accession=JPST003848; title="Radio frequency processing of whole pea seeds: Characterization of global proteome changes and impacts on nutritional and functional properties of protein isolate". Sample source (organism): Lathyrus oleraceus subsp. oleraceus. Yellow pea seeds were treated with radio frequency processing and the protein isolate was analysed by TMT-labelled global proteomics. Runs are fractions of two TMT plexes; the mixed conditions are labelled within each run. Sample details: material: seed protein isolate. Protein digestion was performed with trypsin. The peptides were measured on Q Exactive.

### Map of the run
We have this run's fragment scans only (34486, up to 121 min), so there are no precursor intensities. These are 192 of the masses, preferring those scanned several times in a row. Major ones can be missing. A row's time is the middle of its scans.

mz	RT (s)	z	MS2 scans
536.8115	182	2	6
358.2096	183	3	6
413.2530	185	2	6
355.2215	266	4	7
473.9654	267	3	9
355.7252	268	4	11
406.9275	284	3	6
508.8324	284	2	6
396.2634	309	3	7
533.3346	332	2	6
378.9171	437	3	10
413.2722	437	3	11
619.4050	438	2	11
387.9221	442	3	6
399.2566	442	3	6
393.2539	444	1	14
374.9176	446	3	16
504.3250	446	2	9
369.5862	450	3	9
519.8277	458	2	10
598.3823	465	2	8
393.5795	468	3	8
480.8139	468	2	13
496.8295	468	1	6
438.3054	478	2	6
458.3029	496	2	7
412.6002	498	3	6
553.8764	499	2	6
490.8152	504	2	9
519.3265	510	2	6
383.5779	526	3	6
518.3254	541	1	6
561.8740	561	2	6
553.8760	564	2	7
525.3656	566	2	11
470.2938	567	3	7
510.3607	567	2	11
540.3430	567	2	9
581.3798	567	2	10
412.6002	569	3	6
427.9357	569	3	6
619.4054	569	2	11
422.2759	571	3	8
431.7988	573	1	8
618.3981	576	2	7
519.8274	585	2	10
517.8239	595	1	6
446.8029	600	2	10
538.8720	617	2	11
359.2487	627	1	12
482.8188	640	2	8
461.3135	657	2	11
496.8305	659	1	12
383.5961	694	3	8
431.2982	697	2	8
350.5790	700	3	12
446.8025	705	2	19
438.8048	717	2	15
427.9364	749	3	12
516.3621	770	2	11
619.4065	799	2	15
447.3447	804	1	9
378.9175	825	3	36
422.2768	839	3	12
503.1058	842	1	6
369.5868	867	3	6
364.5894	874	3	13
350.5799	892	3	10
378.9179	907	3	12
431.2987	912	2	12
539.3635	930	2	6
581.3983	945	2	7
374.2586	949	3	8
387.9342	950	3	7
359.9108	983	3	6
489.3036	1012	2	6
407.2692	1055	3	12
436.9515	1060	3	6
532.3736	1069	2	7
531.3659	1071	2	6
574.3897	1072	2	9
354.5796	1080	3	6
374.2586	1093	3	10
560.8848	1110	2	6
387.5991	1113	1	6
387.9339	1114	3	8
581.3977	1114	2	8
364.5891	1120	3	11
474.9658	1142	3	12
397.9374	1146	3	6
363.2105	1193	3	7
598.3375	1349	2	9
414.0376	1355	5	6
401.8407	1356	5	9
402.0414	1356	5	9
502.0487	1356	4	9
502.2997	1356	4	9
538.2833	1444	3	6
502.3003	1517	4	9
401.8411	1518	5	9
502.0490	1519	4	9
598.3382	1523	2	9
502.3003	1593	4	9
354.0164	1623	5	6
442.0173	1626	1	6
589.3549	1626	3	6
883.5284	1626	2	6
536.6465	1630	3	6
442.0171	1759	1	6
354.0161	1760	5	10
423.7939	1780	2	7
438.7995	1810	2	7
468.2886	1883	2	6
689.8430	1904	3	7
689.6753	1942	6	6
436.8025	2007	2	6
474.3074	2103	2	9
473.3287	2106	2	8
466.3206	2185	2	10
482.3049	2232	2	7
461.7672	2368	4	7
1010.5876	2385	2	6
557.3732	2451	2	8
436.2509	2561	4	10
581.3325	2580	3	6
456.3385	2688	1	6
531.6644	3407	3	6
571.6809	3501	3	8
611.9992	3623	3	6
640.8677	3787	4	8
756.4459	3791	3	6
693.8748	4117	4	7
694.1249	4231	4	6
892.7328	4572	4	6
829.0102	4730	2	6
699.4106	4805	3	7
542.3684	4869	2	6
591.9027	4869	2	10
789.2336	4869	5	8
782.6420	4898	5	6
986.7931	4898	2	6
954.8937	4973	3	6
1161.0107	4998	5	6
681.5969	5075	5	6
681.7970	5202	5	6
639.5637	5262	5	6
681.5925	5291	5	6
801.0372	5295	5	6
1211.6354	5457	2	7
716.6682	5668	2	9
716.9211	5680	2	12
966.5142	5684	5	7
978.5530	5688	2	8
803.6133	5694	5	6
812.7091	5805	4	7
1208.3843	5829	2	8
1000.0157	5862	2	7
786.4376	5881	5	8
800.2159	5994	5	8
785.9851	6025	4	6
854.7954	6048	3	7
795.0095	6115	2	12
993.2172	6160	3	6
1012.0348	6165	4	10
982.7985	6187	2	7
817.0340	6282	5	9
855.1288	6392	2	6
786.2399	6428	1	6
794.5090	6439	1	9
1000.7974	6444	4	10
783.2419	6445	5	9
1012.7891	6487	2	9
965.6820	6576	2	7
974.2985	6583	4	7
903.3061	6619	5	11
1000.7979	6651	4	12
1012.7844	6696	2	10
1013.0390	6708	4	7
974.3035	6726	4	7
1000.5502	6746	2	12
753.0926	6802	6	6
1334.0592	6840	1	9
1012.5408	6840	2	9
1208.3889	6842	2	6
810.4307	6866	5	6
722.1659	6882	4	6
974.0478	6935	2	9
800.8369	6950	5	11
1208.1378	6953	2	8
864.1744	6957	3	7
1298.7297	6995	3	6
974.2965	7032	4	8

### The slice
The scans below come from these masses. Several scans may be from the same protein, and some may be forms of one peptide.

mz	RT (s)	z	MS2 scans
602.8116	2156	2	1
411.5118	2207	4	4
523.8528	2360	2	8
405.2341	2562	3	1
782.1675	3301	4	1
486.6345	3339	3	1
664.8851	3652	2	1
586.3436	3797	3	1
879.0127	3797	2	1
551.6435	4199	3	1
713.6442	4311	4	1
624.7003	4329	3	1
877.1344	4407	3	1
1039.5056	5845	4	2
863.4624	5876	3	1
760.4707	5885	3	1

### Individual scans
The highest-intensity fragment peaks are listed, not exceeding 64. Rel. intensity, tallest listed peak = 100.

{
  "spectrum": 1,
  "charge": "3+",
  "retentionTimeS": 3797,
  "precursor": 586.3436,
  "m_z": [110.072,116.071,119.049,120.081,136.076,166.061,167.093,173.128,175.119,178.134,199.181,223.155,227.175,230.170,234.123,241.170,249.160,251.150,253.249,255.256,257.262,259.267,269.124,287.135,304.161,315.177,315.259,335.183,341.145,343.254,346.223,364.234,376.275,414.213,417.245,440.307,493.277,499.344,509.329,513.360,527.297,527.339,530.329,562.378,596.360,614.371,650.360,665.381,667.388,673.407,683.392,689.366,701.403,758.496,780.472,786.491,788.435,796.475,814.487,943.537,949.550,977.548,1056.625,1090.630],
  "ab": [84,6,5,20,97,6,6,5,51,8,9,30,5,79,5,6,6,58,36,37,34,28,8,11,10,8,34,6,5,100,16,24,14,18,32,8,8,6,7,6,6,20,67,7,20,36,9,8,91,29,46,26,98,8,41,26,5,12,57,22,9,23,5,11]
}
Candidate: [TMT6plex]-LPSSSLYLHLIER - 0.99
Protein: VOC domain-containing protein (KIW84_046429, A0A9D4XQY0)
Peak annotations:
y1+ +R	175.119
y2+ +E	304.161
y3+ +I	417.245
y4+ +L	530.329
y5+ +H	667.388
y6+ +L	780.472
y7+ +Y	943.537
y8+ +L	1056.625
b1+ +[TMT6plex]-L	343.254
b2+ +P	440.307
b3+ +S	527.339
b4+ +S	614.371
b5+ +S	701.403
b6+ +L	814.487
b7+ +Y	977.548
b8+ +L	1090.630
y2-NH3+	287.135
y5-NH3+	650.360
b3-H2O+	509.329
b4-H2O+	596.360
b5-H2O+	683.392
b6-H2O+	796.475
a1+	315.259
a3+	499.344
a5+	673.407
a6+	786.491
a7+	949.550
int LI-CO	199.181
int LH-CO	223.155
int LI	227.175
int LH	251.150
int LHL	364.234
int YLH	414.213
int HLIE	493.277
int LYLH	527.297
imm(H)	110.072
imm(Y)	136.076
cleaved tag	230.170

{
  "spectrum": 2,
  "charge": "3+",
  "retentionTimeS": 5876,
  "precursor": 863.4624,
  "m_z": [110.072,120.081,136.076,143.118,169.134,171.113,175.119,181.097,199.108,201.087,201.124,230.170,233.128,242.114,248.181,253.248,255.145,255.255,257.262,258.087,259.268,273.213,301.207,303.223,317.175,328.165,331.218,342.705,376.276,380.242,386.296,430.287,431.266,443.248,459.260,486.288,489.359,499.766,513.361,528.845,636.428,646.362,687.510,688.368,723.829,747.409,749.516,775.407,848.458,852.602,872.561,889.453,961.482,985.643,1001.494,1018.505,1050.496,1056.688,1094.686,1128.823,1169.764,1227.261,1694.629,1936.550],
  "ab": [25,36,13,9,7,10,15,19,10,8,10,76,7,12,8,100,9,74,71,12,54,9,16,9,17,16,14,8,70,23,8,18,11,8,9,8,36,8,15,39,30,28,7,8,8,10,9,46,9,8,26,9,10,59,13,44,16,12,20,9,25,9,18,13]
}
Candidate: unassigned

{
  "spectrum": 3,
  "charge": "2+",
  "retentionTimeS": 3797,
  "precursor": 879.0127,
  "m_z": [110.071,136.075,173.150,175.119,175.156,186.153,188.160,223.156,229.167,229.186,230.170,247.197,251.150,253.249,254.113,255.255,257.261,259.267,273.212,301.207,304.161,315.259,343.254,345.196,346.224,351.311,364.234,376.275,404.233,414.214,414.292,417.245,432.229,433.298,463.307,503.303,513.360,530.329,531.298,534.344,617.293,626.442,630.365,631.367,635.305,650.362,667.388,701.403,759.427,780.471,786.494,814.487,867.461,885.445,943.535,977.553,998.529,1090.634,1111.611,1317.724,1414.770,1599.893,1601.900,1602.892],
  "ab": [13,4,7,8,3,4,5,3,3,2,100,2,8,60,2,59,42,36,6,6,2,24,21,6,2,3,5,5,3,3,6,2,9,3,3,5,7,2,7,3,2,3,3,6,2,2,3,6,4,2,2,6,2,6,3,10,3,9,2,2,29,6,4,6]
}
Same neutral mass as scan 1, in a different charge state and at about the same time. The peaks in common include that scan's b8+, y1+, y2+, y3+, y4+, y5+, y6+ and y7+.
Candidate: [TMT6plex]-LPSSSLYLHLIER - 0.99
Protein: VOC domain-containing protein (KIW84_046429, A0A9D4XQY0)
Peak annotations:
y1+ +R	175.119
y2+ +E	304.161
y3+ +I	417.245
y4+ +L	530.329
y5+ +H	667.388
y6+ +L	780.471
y7+ +Y	943.535
y11+	1317.724
y12+ +P	1414.770
b1+ +[TMT6plex]-L	343.254
b5+	701.403
b6+ +L	814.487
b7+ +Y	977.553
b8+ +L	1090.634
y5-NH3+	650.362
a1+	315.259
a6+	786.494
int LHL	364.234
int YLH	414.214
int PSSSLY	635.305
imm(H)	110.071
imm(Y)	136.075
cleaved tag	230.170

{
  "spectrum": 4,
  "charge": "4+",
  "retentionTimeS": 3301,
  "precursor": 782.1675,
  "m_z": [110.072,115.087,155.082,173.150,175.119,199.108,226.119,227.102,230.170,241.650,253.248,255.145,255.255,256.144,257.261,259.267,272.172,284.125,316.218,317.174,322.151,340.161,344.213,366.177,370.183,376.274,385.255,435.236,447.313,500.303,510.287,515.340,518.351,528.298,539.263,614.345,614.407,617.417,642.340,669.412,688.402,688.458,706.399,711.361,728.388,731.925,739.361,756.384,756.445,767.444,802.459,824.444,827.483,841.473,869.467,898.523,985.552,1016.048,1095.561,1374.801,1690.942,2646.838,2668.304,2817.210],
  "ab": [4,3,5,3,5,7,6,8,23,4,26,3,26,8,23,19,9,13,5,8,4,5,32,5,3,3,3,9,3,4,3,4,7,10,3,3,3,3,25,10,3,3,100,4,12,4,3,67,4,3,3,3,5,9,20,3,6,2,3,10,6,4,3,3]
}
Candidate: [TMT6plex]-NPSNNLPEGPWSAASPVK[TMT6plex]DPSHLPR - 0.99
Protein: VOC domain-containing protein (KIW84_046429, A0A9D4XQY0)
Peak annotations:
y1+ +R	175.119
y2+ +P	272.172
y3+ +L	385.255
y6+ +PSH	706.399
y10+	1374.801
y13++ +AAS	802.459
y14+ +S	1690.942
y17++ +GPW	1016.048
b1+ +[TMT6plex]-N	344.213
b3+ +PS	528.298
b4+ +N	642.340
b5+ +N	756.384
b6+ +L	869.467
b8+ +PE	1095.561
y2-NH3+	255.145
b3-H2O+	510.287
b5-NH3+	739.361
a1+	316.218
a3+	500.303
a4+	614.345
a5+	728.388
a6+	841.473
int GP	155.082
int PE-CO	199.108
int PE	227.102
int PEG	284.125
int PSH	322.151
int PSHL	435.236
int PVK[TMT6plex]D	669.412
imm(H)	110.072
cleaved tag	230.170

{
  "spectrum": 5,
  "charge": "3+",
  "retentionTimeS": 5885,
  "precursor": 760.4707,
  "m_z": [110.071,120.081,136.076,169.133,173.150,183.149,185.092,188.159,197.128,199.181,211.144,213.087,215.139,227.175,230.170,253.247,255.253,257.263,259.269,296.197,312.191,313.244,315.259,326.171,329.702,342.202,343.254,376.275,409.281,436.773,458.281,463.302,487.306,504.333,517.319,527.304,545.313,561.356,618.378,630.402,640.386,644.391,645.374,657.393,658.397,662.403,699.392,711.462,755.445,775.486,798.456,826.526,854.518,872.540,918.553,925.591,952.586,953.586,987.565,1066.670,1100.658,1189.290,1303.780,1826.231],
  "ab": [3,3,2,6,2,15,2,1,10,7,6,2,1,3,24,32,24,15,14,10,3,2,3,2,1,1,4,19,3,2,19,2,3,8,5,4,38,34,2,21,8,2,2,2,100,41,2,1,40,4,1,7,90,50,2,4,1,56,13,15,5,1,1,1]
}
Candidate: [TMT6plex]-LDSIPVVLIIDPITGQK[TMT6plex] - 0.99
Protein: UBX domain-containing protein (KIW84_043335, A0A9D4XF23)
Peak annotations:
y1+ +K[TMT6plex]	376.275
y2+ +Q	504.333
y3+ +G	561.356
y4+ +T	662.403
y5+ +I	775.486
y6+ +P	872.540
y6++	436.773
y7+ +D	987.565
y8+ +I	1100.658
b1+ +[TMT6plex]-L	343.254
b2+ +D	458.281
b3+ +S	545.313
b4+ +I	658.397
b5+ +P	755.445
b6+ +V	854.518
b7+ +V	953.586
b8+ +L	1066.670
y2-NH3+	487.306
y4-H2O+	644.391
y4-NH3+	645.374
b3-H2O+	527.304
b4-H2O+	640.386
a1+	315.259
a3+	517.319
a4+	630.402
a6+	826.526
a7+	925.591
int PV-CO	169.133
int IP-CO	183.149
int DP-CO	185.092
int PV	197.128
int LI-CO	199.181
int IP	211.144
int DP	213.087
int IT	215.139
int LI	227.175
int PVV	296.197
int PIT	312.191
int IDP	326.171
int IID	342.202
int IPVV	409.281
cleaved tag	230.170

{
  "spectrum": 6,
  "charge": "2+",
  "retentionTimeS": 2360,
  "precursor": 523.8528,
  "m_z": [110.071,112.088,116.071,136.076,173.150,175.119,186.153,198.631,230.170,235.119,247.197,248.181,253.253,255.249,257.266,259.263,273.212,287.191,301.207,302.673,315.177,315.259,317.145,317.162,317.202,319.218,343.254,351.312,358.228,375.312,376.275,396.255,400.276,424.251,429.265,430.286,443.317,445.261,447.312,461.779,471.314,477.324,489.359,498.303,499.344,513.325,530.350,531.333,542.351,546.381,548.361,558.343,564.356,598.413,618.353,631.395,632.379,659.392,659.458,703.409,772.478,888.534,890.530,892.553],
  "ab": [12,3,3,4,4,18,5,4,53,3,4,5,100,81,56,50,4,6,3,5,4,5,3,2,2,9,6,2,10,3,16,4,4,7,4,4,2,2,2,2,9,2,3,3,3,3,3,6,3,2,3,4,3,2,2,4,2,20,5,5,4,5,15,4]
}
Candidate: not identified

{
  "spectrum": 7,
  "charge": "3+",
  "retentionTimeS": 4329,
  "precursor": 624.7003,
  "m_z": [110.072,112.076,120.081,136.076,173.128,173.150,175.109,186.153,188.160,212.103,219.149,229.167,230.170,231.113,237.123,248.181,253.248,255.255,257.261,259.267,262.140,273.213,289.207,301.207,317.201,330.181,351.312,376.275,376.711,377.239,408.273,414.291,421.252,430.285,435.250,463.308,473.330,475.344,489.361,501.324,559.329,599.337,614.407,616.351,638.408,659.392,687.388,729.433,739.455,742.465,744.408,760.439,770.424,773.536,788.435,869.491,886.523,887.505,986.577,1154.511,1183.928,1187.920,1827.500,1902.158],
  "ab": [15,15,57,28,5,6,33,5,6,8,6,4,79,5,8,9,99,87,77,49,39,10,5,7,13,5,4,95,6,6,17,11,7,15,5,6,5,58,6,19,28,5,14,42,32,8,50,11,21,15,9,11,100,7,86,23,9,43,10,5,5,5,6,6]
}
Candidate: [TMT6plex]-SLEGATVVFTYVK[TMT6plex] - 0.99
Protein: Glucose and ribitol dehydrogenase (KIW84_064039, A0A9D5A5M3)
Peak annotations:
y1+ +K[TMT6plex]	376.275
y2+ +V	475.344
y3+ +Y	638.408
y4+ +T	739.455
y5+ +F	886.523
b1+ +[TMT6plex]-S	317.201
b2+ +L	430.285
b3+ +E	559.329
b4+ +G	616.351
b5+ +A	687.388
b6+ +T	788.435
b7+ +V	887.505
b8+ +V	986.577
y5-NH3++	435.250
b6-H2O+	770.424
b7-H2O+	869.491
a1+	289.207
a5+	659.392
a6+	760.439
imm(F)	120.081
imm(Y)	136.076
cleaved tag	230.170

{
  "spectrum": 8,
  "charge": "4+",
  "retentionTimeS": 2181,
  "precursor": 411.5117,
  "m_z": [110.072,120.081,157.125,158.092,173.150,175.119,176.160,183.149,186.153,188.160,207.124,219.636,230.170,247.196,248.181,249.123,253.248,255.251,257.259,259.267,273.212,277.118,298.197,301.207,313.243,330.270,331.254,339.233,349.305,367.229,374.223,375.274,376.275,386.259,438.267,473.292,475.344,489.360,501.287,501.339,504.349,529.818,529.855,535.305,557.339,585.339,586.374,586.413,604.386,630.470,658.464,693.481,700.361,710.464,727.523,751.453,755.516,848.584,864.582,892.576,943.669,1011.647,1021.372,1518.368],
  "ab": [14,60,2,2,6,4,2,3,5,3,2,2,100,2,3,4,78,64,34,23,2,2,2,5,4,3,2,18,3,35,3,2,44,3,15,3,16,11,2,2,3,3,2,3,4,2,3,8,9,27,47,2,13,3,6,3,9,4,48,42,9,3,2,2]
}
Candidate: [TMT6plex]-HAFDK[TMT6plex]PIK[TMT6plex] - 0.99
Protein: ubiquitinyl hydrolase 1 (KIW84_061340, A0A9D4W417)
Peak annotations:
y1+ +K[TMT6plex]	376.275
y2+ +I	489.360
y3+ +P	586.413
y4+ +K[TMT6plex]	943.669
y5++ +D	529.855
b1+ +[TMT6plex]-H	367.229
b2+ +A	438.267
b2++	219.636
b3+ +F	585.339
b4+ +D	700.361
a1+	339.233
a3+	557.339
imm(H)	110.072
imm(F)	120.081
cleaved tag	230.170

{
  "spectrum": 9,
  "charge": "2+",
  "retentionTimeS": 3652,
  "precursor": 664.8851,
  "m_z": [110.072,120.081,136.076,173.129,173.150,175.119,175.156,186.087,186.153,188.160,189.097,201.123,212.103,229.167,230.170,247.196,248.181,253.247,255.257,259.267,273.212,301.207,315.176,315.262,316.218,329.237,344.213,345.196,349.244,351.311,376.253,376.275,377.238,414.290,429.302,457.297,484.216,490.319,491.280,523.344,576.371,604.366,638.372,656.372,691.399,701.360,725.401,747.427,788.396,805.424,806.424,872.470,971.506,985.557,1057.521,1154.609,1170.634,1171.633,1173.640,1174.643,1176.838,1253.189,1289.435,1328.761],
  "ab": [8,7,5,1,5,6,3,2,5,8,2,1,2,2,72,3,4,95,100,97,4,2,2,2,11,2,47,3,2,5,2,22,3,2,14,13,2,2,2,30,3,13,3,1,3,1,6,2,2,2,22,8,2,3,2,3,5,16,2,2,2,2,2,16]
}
Candidate: [TMT6plex]-NLYAN[Deamidated]FK[TMT6plex] - 0.98
Protein: Uncharacterized protein (KIW84_011948, A0A9D5BGE5)
Peak annotations:
y1+ +K[TMT6plex]	376.275
y2+ +F	523.344
y3+ +N[Deamidated]	638.372
y5+ +YA	872.470
y6+ +L	985.557
b1+ +[TMT6plex]-N	344.213
b2+ +L	457.297
b4+ +YA	691.399
b5+ +N[Deamidated]	806.424
a1+	316.218
a2+	429.302
precursor-NH3++	656.372
precursor+	1328.761
imm(F)	120.081
imm(Y)	136.076
cleaved tag	230.170

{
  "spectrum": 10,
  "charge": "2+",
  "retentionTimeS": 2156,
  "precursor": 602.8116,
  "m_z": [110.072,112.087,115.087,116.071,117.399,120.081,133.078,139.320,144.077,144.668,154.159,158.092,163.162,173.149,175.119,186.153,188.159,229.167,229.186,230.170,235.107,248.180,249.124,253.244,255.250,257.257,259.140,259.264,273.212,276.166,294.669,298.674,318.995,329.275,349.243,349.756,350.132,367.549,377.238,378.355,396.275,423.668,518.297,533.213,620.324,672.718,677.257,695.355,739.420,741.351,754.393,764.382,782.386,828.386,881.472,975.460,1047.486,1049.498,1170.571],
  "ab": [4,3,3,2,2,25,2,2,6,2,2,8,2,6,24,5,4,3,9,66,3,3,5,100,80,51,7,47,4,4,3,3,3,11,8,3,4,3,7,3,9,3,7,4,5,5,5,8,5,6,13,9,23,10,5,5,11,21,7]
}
Candidate: [TMT6plex]-FSSSGSFTR - 0.90
Protein: Glabrous enhancer-binding protein-like DBD domain-containing protein (KIW84_015593, A0A9D5BR93)
Peak annotations:
y1+ +R	175.119
y2+ +T	276.166
y7+	741.351
y8+ +S	828.386
b1+ +[TMT6plex]-F	377.238
b5+	695.355
b6+ +S	782.386
y1-NH3+	158.092
y2-NH3+	259.140
b4-H2O+	620.324
b6-H2O+	764.382
a1+	349.243
a6+	754.393
imm(R-NH3)	112.087
imm(F)	120.081
cleaved tag	230.170

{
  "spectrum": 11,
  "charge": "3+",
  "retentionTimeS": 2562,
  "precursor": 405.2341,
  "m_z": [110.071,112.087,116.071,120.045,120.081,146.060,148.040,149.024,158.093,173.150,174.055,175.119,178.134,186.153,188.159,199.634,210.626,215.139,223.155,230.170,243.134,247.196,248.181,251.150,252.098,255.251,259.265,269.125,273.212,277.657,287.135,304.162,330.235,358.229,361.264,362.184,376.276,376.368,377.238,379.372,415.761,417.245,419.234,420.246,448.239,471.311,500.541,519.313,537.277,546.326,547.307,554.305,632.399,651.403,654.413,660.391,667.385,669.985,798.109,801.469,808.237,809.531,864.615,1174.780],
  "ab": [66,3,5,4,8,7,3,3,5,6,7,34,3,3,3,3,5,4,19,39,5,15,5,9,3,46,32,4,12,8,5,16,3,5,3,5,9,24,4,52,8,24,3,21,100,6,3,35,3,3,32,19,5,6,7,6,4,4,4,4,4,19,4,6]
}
Candidate: [TMT6plex]-W[Dioxidation]VIHIER - 0.90
Protein: 60S ribosomal protein L26B (KIW84_025013, A0A9D4YIB1)
Peak annotations:
y1+ +R	175.119
y2+ +E	304.162
y3+ +I	417.245
y4+ +H	554.305
y4++	277.657
y5+ +I	667.385
b1+ +[TMT6plex]-W[Dioxidation]	448.239
b2+ +V	547.307
b3+ +I	660.391
y1-NH3+	158.093
y2-NH3+	287.135
y4-NH3+	537.277
a1+	420.246
a2+	519.313
a3+	632.399
int IE-CO	215.139
int IH-CO	223.155
int IE	243.134
int IH	251.150
imm(H)	110.071
imm(R-NH3)	112.087
cleaved tag	230.170

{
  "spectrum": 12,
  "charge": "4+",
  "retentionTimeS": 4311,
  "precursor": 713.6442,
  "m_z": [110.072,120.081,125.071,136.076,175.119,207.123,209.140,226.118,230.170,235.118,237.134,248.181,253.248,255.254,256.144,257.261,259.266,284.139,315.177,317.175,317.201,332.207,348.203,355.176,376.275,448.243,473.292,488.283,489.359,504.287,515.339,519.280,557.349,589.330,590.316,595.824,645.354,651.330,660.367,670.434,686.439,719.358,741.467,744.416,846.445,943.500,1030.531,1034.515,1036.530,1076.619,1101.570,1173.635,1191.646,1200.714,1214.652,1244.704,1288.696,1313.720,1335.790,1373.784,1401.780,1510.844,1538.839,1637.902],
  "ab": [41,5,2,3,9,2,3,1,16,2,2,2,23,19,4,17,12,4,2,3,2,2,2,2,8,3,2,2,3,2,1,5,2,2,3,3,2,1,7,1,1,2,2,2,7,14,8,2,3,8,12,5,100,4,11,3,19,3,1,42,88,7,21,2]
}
Candidate: [TMT6plex]-SMAAEK[TMT6plex]DPLHVLASPWATALER - 0.99
Protein: DOG1 domain-containing protein (KIW84_056651, A0A9D4X3T4)
Peak annotations:
y1+ +R	175.119
y4+ +ALE	488.283
y5+ +T	589.330
y6+ +A	660.367
y7+ +W	846.445
y8+ +P	943.500
y9+ +S	1030.531
y10+ +A	1101.570
y11+ +L	1214.652
y12+ +V	1313.720
b1+ +[TMT6plex]-S	317.201
b2+ +M	448.243
b3+ +A	519.280
b4+ +A	590.316
b5+ +E	719.358
b6+ +K[TMT6plex]	1076.619
b7+ +D	1191.646
b8+ +P	1288.696
b9+ +L	1401.780
b10+ +H	1538.839
b11+ +V	1637.902
b7-H2O+	1173.635
a9+	1373.784
a10+	1510.844
int HV-CO	209.140
int HV	237.134
int PW-CO	256.144
int PW	284.139
int PLH	348.203
int PWA	355.176
int K[TMT6plex]D	473.292
imm(H)	110.072
cleaved tag	230.170

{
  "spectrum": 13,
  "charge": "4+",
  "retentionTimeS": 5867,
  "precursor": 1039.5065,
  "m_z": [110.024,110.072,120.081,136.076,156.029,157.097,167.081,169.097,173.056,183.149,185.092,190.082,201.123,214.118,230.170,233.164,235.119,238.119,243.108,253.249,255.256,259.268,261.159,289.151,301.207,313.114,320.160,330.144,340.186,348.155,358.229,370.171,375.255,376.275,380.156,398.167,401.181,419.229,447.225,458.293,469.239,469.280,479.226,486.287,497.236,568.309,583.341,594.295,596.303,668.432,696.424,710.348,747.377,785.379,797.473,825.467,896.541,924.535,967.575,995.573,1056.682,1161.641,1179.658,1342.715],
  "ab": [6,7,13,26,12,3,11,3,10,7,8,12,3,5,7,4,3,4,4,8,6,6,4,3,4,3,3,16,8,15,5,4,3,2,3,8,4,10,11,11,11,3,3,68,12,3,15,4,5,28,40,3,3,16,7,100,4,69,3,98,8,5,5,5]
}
Candidate: [+229.1629]-AGQPIEVAPSYVFLASNQC[+45.9877]SSYFTGQVLHPN[+0.9840]GGAVVNG - 0.80
Protein: Glucose and ribitol dehydrogenase (KIW84_064039, A0A9D5A5M3), if the peptide is right
Peak annotations:
y2+ +NG	190.082
y3+ +V	289.151
y9+	785.379
b1+ +[+229.1629]-A	301.207
b2+ +G	358.229
b3+ +Q	486.287
b4+ +P	583.341
b5+ +I	696.424
b6+ +E	825.467
b7+ +V	924.535
b8+ +A	995.573
b10+ +PS	1179.658
b11+ +Y	1342.715
y2-NH3+	173.056
b10-H2O+	1161.641
a3+	458.293
a5+	668.432
a6+	797.473
a7+	896.541
a8+	967.575
int PS-CO	157.097
int PS-H2O	167.081
int AP	169.097
int PS	185.092
int VN	214.118
int FL-CO	233.164
int HP	235.119
int NQ	243.108
int FL	261.159
int PSY-H2O	330.144
int PIE	340.186
int PSY	348.155
int PN[+0.9840]GGA	398.167
int ASNQ	401.181
int FLAS	419.229
int PSYV	447.225
int SYVF	497.236
int PSYVF	594.295
imm(H)	110.072
imm(F)	120.081
imm(Y)	136.076
cleaved tag	230.170

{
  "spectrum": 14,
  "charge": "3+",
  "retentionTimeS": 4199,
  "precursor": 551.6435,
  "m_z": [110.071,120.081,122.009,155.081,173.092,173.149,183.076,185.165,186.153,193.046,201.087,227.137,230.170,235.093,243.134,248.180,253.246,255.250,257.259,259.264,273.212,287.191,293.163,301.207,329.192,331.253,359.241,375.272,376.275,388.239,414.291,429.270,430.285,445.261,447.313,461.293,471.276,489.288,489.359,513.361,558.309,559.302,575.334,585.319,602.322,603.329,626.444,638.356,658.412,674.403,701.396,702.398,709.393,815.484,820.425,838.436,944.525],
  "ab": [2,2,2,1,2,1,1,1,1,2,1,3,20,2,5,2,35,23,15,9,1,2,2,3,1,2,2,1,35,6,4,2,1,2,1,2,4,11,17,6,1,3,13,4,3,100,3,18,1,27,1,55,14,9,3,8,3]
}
Candidate: [+229.1629]-GTTNVLEAC[+45.9877]LK[+229.1629] - 0.90
Protein: NAD-dependent epimerase/dehydratase domain-containing protein (KIW84_076980, A0A9D4VZ76)
Peak annotations:
y1+ +K[+229.1629]	376.275
y2+ +L	489.359
y3+ +C[+45.9877]	638.356
y4+ +A	709.393
y5+ +E	838.436
b1+ +[+229.1629]-G	287.191
b2+ +T	388.239
b3+ +T	489.288
b4+ +N	603.329
b5+ +V	702.398
b6+ +L	815.484
b7+ +E	944.525
y5-H2O+	820.425
b3-H2O+	471.276
b4-H2O+	585.319
a3+	461.293
a4+	575.334
a5+	674.403
int EA-CO	173.092
int EA-H2O	183.076
int EA	201.087
int LE	243.134
cleaved tag	230.170

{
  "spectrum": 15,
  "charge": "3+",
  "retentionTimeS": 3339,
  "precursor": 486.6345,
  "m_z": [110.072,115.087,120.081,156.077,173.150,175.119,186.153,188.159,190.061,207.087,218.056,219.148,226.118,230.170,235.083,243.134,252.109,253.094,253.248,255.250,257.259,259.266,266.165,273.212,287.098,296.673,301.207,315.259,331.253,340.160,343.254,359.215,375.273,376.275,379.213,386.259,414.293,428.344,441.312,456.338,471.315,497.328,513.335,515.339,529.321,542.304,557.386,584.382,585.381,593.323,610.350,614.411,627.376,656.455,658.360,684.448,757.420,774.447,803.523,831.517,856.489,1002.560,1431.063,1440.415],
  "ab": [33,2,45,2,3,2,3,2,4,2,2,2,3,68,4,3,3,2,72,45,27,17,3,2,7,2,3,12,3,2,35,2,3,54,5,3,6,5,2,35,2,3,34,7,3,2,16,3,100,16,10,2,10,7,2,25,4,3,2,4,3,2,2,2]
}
Candidate: [TMT6plex]-LLEVFNHK[TMT6plex] - 0.99
Protein: ubiquitinyl hydrolase 1 (KIW84_061340, A0A9D4W417)
Peak annotations:
y1+ +K[TMT6plex]	376.275
y2+ +H	513.335
y3+ +N	627.376
y4+ +F	774.447
y6+ +EV	1002.560
b1+ +[TMT6plex]-L	343.254
b2+ +L	456.338
b3+ +E	585.381
b4+ +V	684.448
b5+ +F	831.517
y3-NH3+	610.350
y4-NH3+	757.420
y4-NH3++	379.213
y5-NH3+	856.489
a1+	315.259
a2+	428.344
a3+	557.386
a4+	656.455
a5+	803.523
int LE	243.134
int NH	252.109
imm(H)	110.072
imm(F)	120.081
cleaved tag	230.170

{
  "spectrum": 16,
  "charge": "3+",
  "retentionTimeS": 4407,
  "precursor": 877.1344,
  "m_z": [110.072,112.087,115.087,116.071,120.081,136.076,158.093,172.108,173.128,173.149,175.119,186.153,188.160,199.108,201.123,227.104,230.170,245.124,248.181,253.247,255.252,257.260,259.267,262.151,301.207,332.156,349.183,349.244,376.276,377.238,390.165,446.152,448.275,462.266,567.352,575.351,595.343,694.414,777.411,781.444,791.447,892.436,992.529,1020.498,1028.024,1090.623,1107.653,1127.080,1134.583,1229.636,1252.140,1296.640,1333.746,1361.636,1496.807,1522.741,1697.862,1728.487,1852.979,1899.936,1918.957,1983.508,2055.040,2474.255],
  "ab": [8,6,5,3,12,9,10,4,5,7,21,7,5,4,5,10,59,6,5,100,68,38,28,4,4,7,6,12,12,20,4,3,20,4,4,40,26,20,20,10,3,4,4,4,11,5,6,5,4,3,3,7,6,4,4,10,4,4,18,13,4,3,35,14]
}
Candidate: [TMT6plex]-FAFVSLGRPEYLQDSN[Deamidated]IISSR - 0.99
Protein: ubiquitinyl hydrolase 1 (KIW84_061340, A0A9D4W417)
Peak annotations:
y1+ +R	175.119
y2+ +S	262.151
y3+ +S	349.183
y4+ +I	462.266
y5+ +I	575.351
y7+ +SN[Deamidated]	777.411
y8+ +D	892.436
y9+ +Q	1020.498
y11+ +YL	1296.640
y13+ +PE	1522.741
y20++	1127.080
b1+ +[TMT6plex]-F	377.238
b2+ +A	448.275
b3+ +F	595.343
b4+ +V	694.414
b5+ +S	781.444
b8+ +LGR	1107.653
b10+ +PE	1333.746
b11+ +Y	1496.807
b14+ +LQD	1852.979
b16+ +SN[Deamidated]	2055.040
b16++	1028.024
y1-NH3+	158.093
y2-NH3+	245.124
y3-NH3+	332.156
y17-NH3+	1918.957
b8-NH3+	1090.623
a1+	349.244
a3+	567.352
int SL-CO	173.128
int PE-CO	199.108
int SL	201.123
int PE	227.104
int PEY	390.165
int QDSN[Deamidated]	446.152
imm(R-NH3)	112.087
imm(F)	120.081
imm(Y)	136.076
cleaved tag	230.170

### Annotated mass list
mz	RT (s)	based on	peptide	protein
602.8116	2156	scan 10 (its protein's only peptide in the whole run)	[TMT6plex]-FSSSGSFTR	Glabrous enhancer-binding protein-like DBD domain-containing protein (A0A9D5BR93) (rests on one peptide)
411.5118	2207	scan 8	[TMT6plex]-HAFDK[TMT6plex]PIK[TMT6plex]	ubiquitinyl hydrolase 1 (A0A9D4W417)
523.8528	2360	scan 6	not assigned	-
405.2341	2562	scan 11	[TMT6plex]-W[Dioxidation]VIHIER	60S ribosomal protein L26B (A0A9D4YIB1)
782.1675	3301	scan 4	[TMT6plex]-NPSNNLPEGPWSAASPVK[TMT6plex]DPSHLPR	VOC domain-containing protein (A0A9D4XQY0)
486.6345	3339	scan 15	[TMT6plex]-LLEVFNHK[TMT6plex]	ubiquitinyl hydrolase 1 (A0A9D4W417)
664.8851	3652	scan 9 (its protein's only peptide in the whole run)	[TMT6plex]-NLYAN[Deamidated]FK[TMT6plex]	Uncharacterized protein (A0A9D5BGE5) (rests on one peptide)
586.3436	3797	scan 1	[TMT6plex]-LPSSSLYLHLIER	VOC domain-containing protein (A0A9D4XQY0)
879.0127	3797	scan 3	[TMT6plex]-LPSSSLYLHLIER	VOC domain-containing protein (A0A9D4XQY0)
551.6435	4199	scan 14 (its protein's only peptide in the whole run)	[+229.1629]-GTTNVLEAC[+45.9877]LK[+229.1629]	NAD-dependent epimerase/dehydratase domain-containing protein (A0A9D4VZ76) (rests on one peptide)
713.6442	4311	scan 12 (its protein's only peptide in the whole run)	[TMT6plex]-SMAAEK[TMT6plex]DPLHVLASPWATALER	DOG1 domain-containing protein (A0A9D4X3T4) (rests on one peptide)
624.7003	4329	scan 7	[TMT6plex]-SLEGATVVFTYVK[TMT6plex]	Glucose and ribitol dehydrogenase (A0A9D5A5M3)
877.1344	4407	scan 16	[TMT6plex]-FAFVSLGRPEYLQDSN[Deamidated]IISSR	ubiquitinyl hydrolase 1 (A0A9D4W417)
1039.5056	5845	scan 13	[+229.1629]-AGQPIEVAPSYVFLASNQC[+45.9877]SSYFTGQVLHPN[+0.9840]GGAVVNG (uncertain)	Glucose and ribitol dehydrogenase (A0A9D5A5M3), if the peptide is right
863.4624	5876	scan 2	not assigned	-
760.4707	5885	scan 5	[TMT6plex]-LDSIPVVLIIDPITGQK[TMT6plex]	UBX domain-containing protein (A0A9D4XF23)

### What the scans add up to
- Scans 1, 3 and 4: 2 peptides of VOC domain-containing protein (KIW84_046429, A0A9D4XQY0). These scans cover residues 64-101 of its 193 residues.
- Scans 8, 15 and 16: 3 peptides of ubiquitinyl hydrolase 1 (KIW84_061340, A0A9D4W417). These scans cover residues 956-963, 1059-1079 and 1113-1120 of its 1123 residues.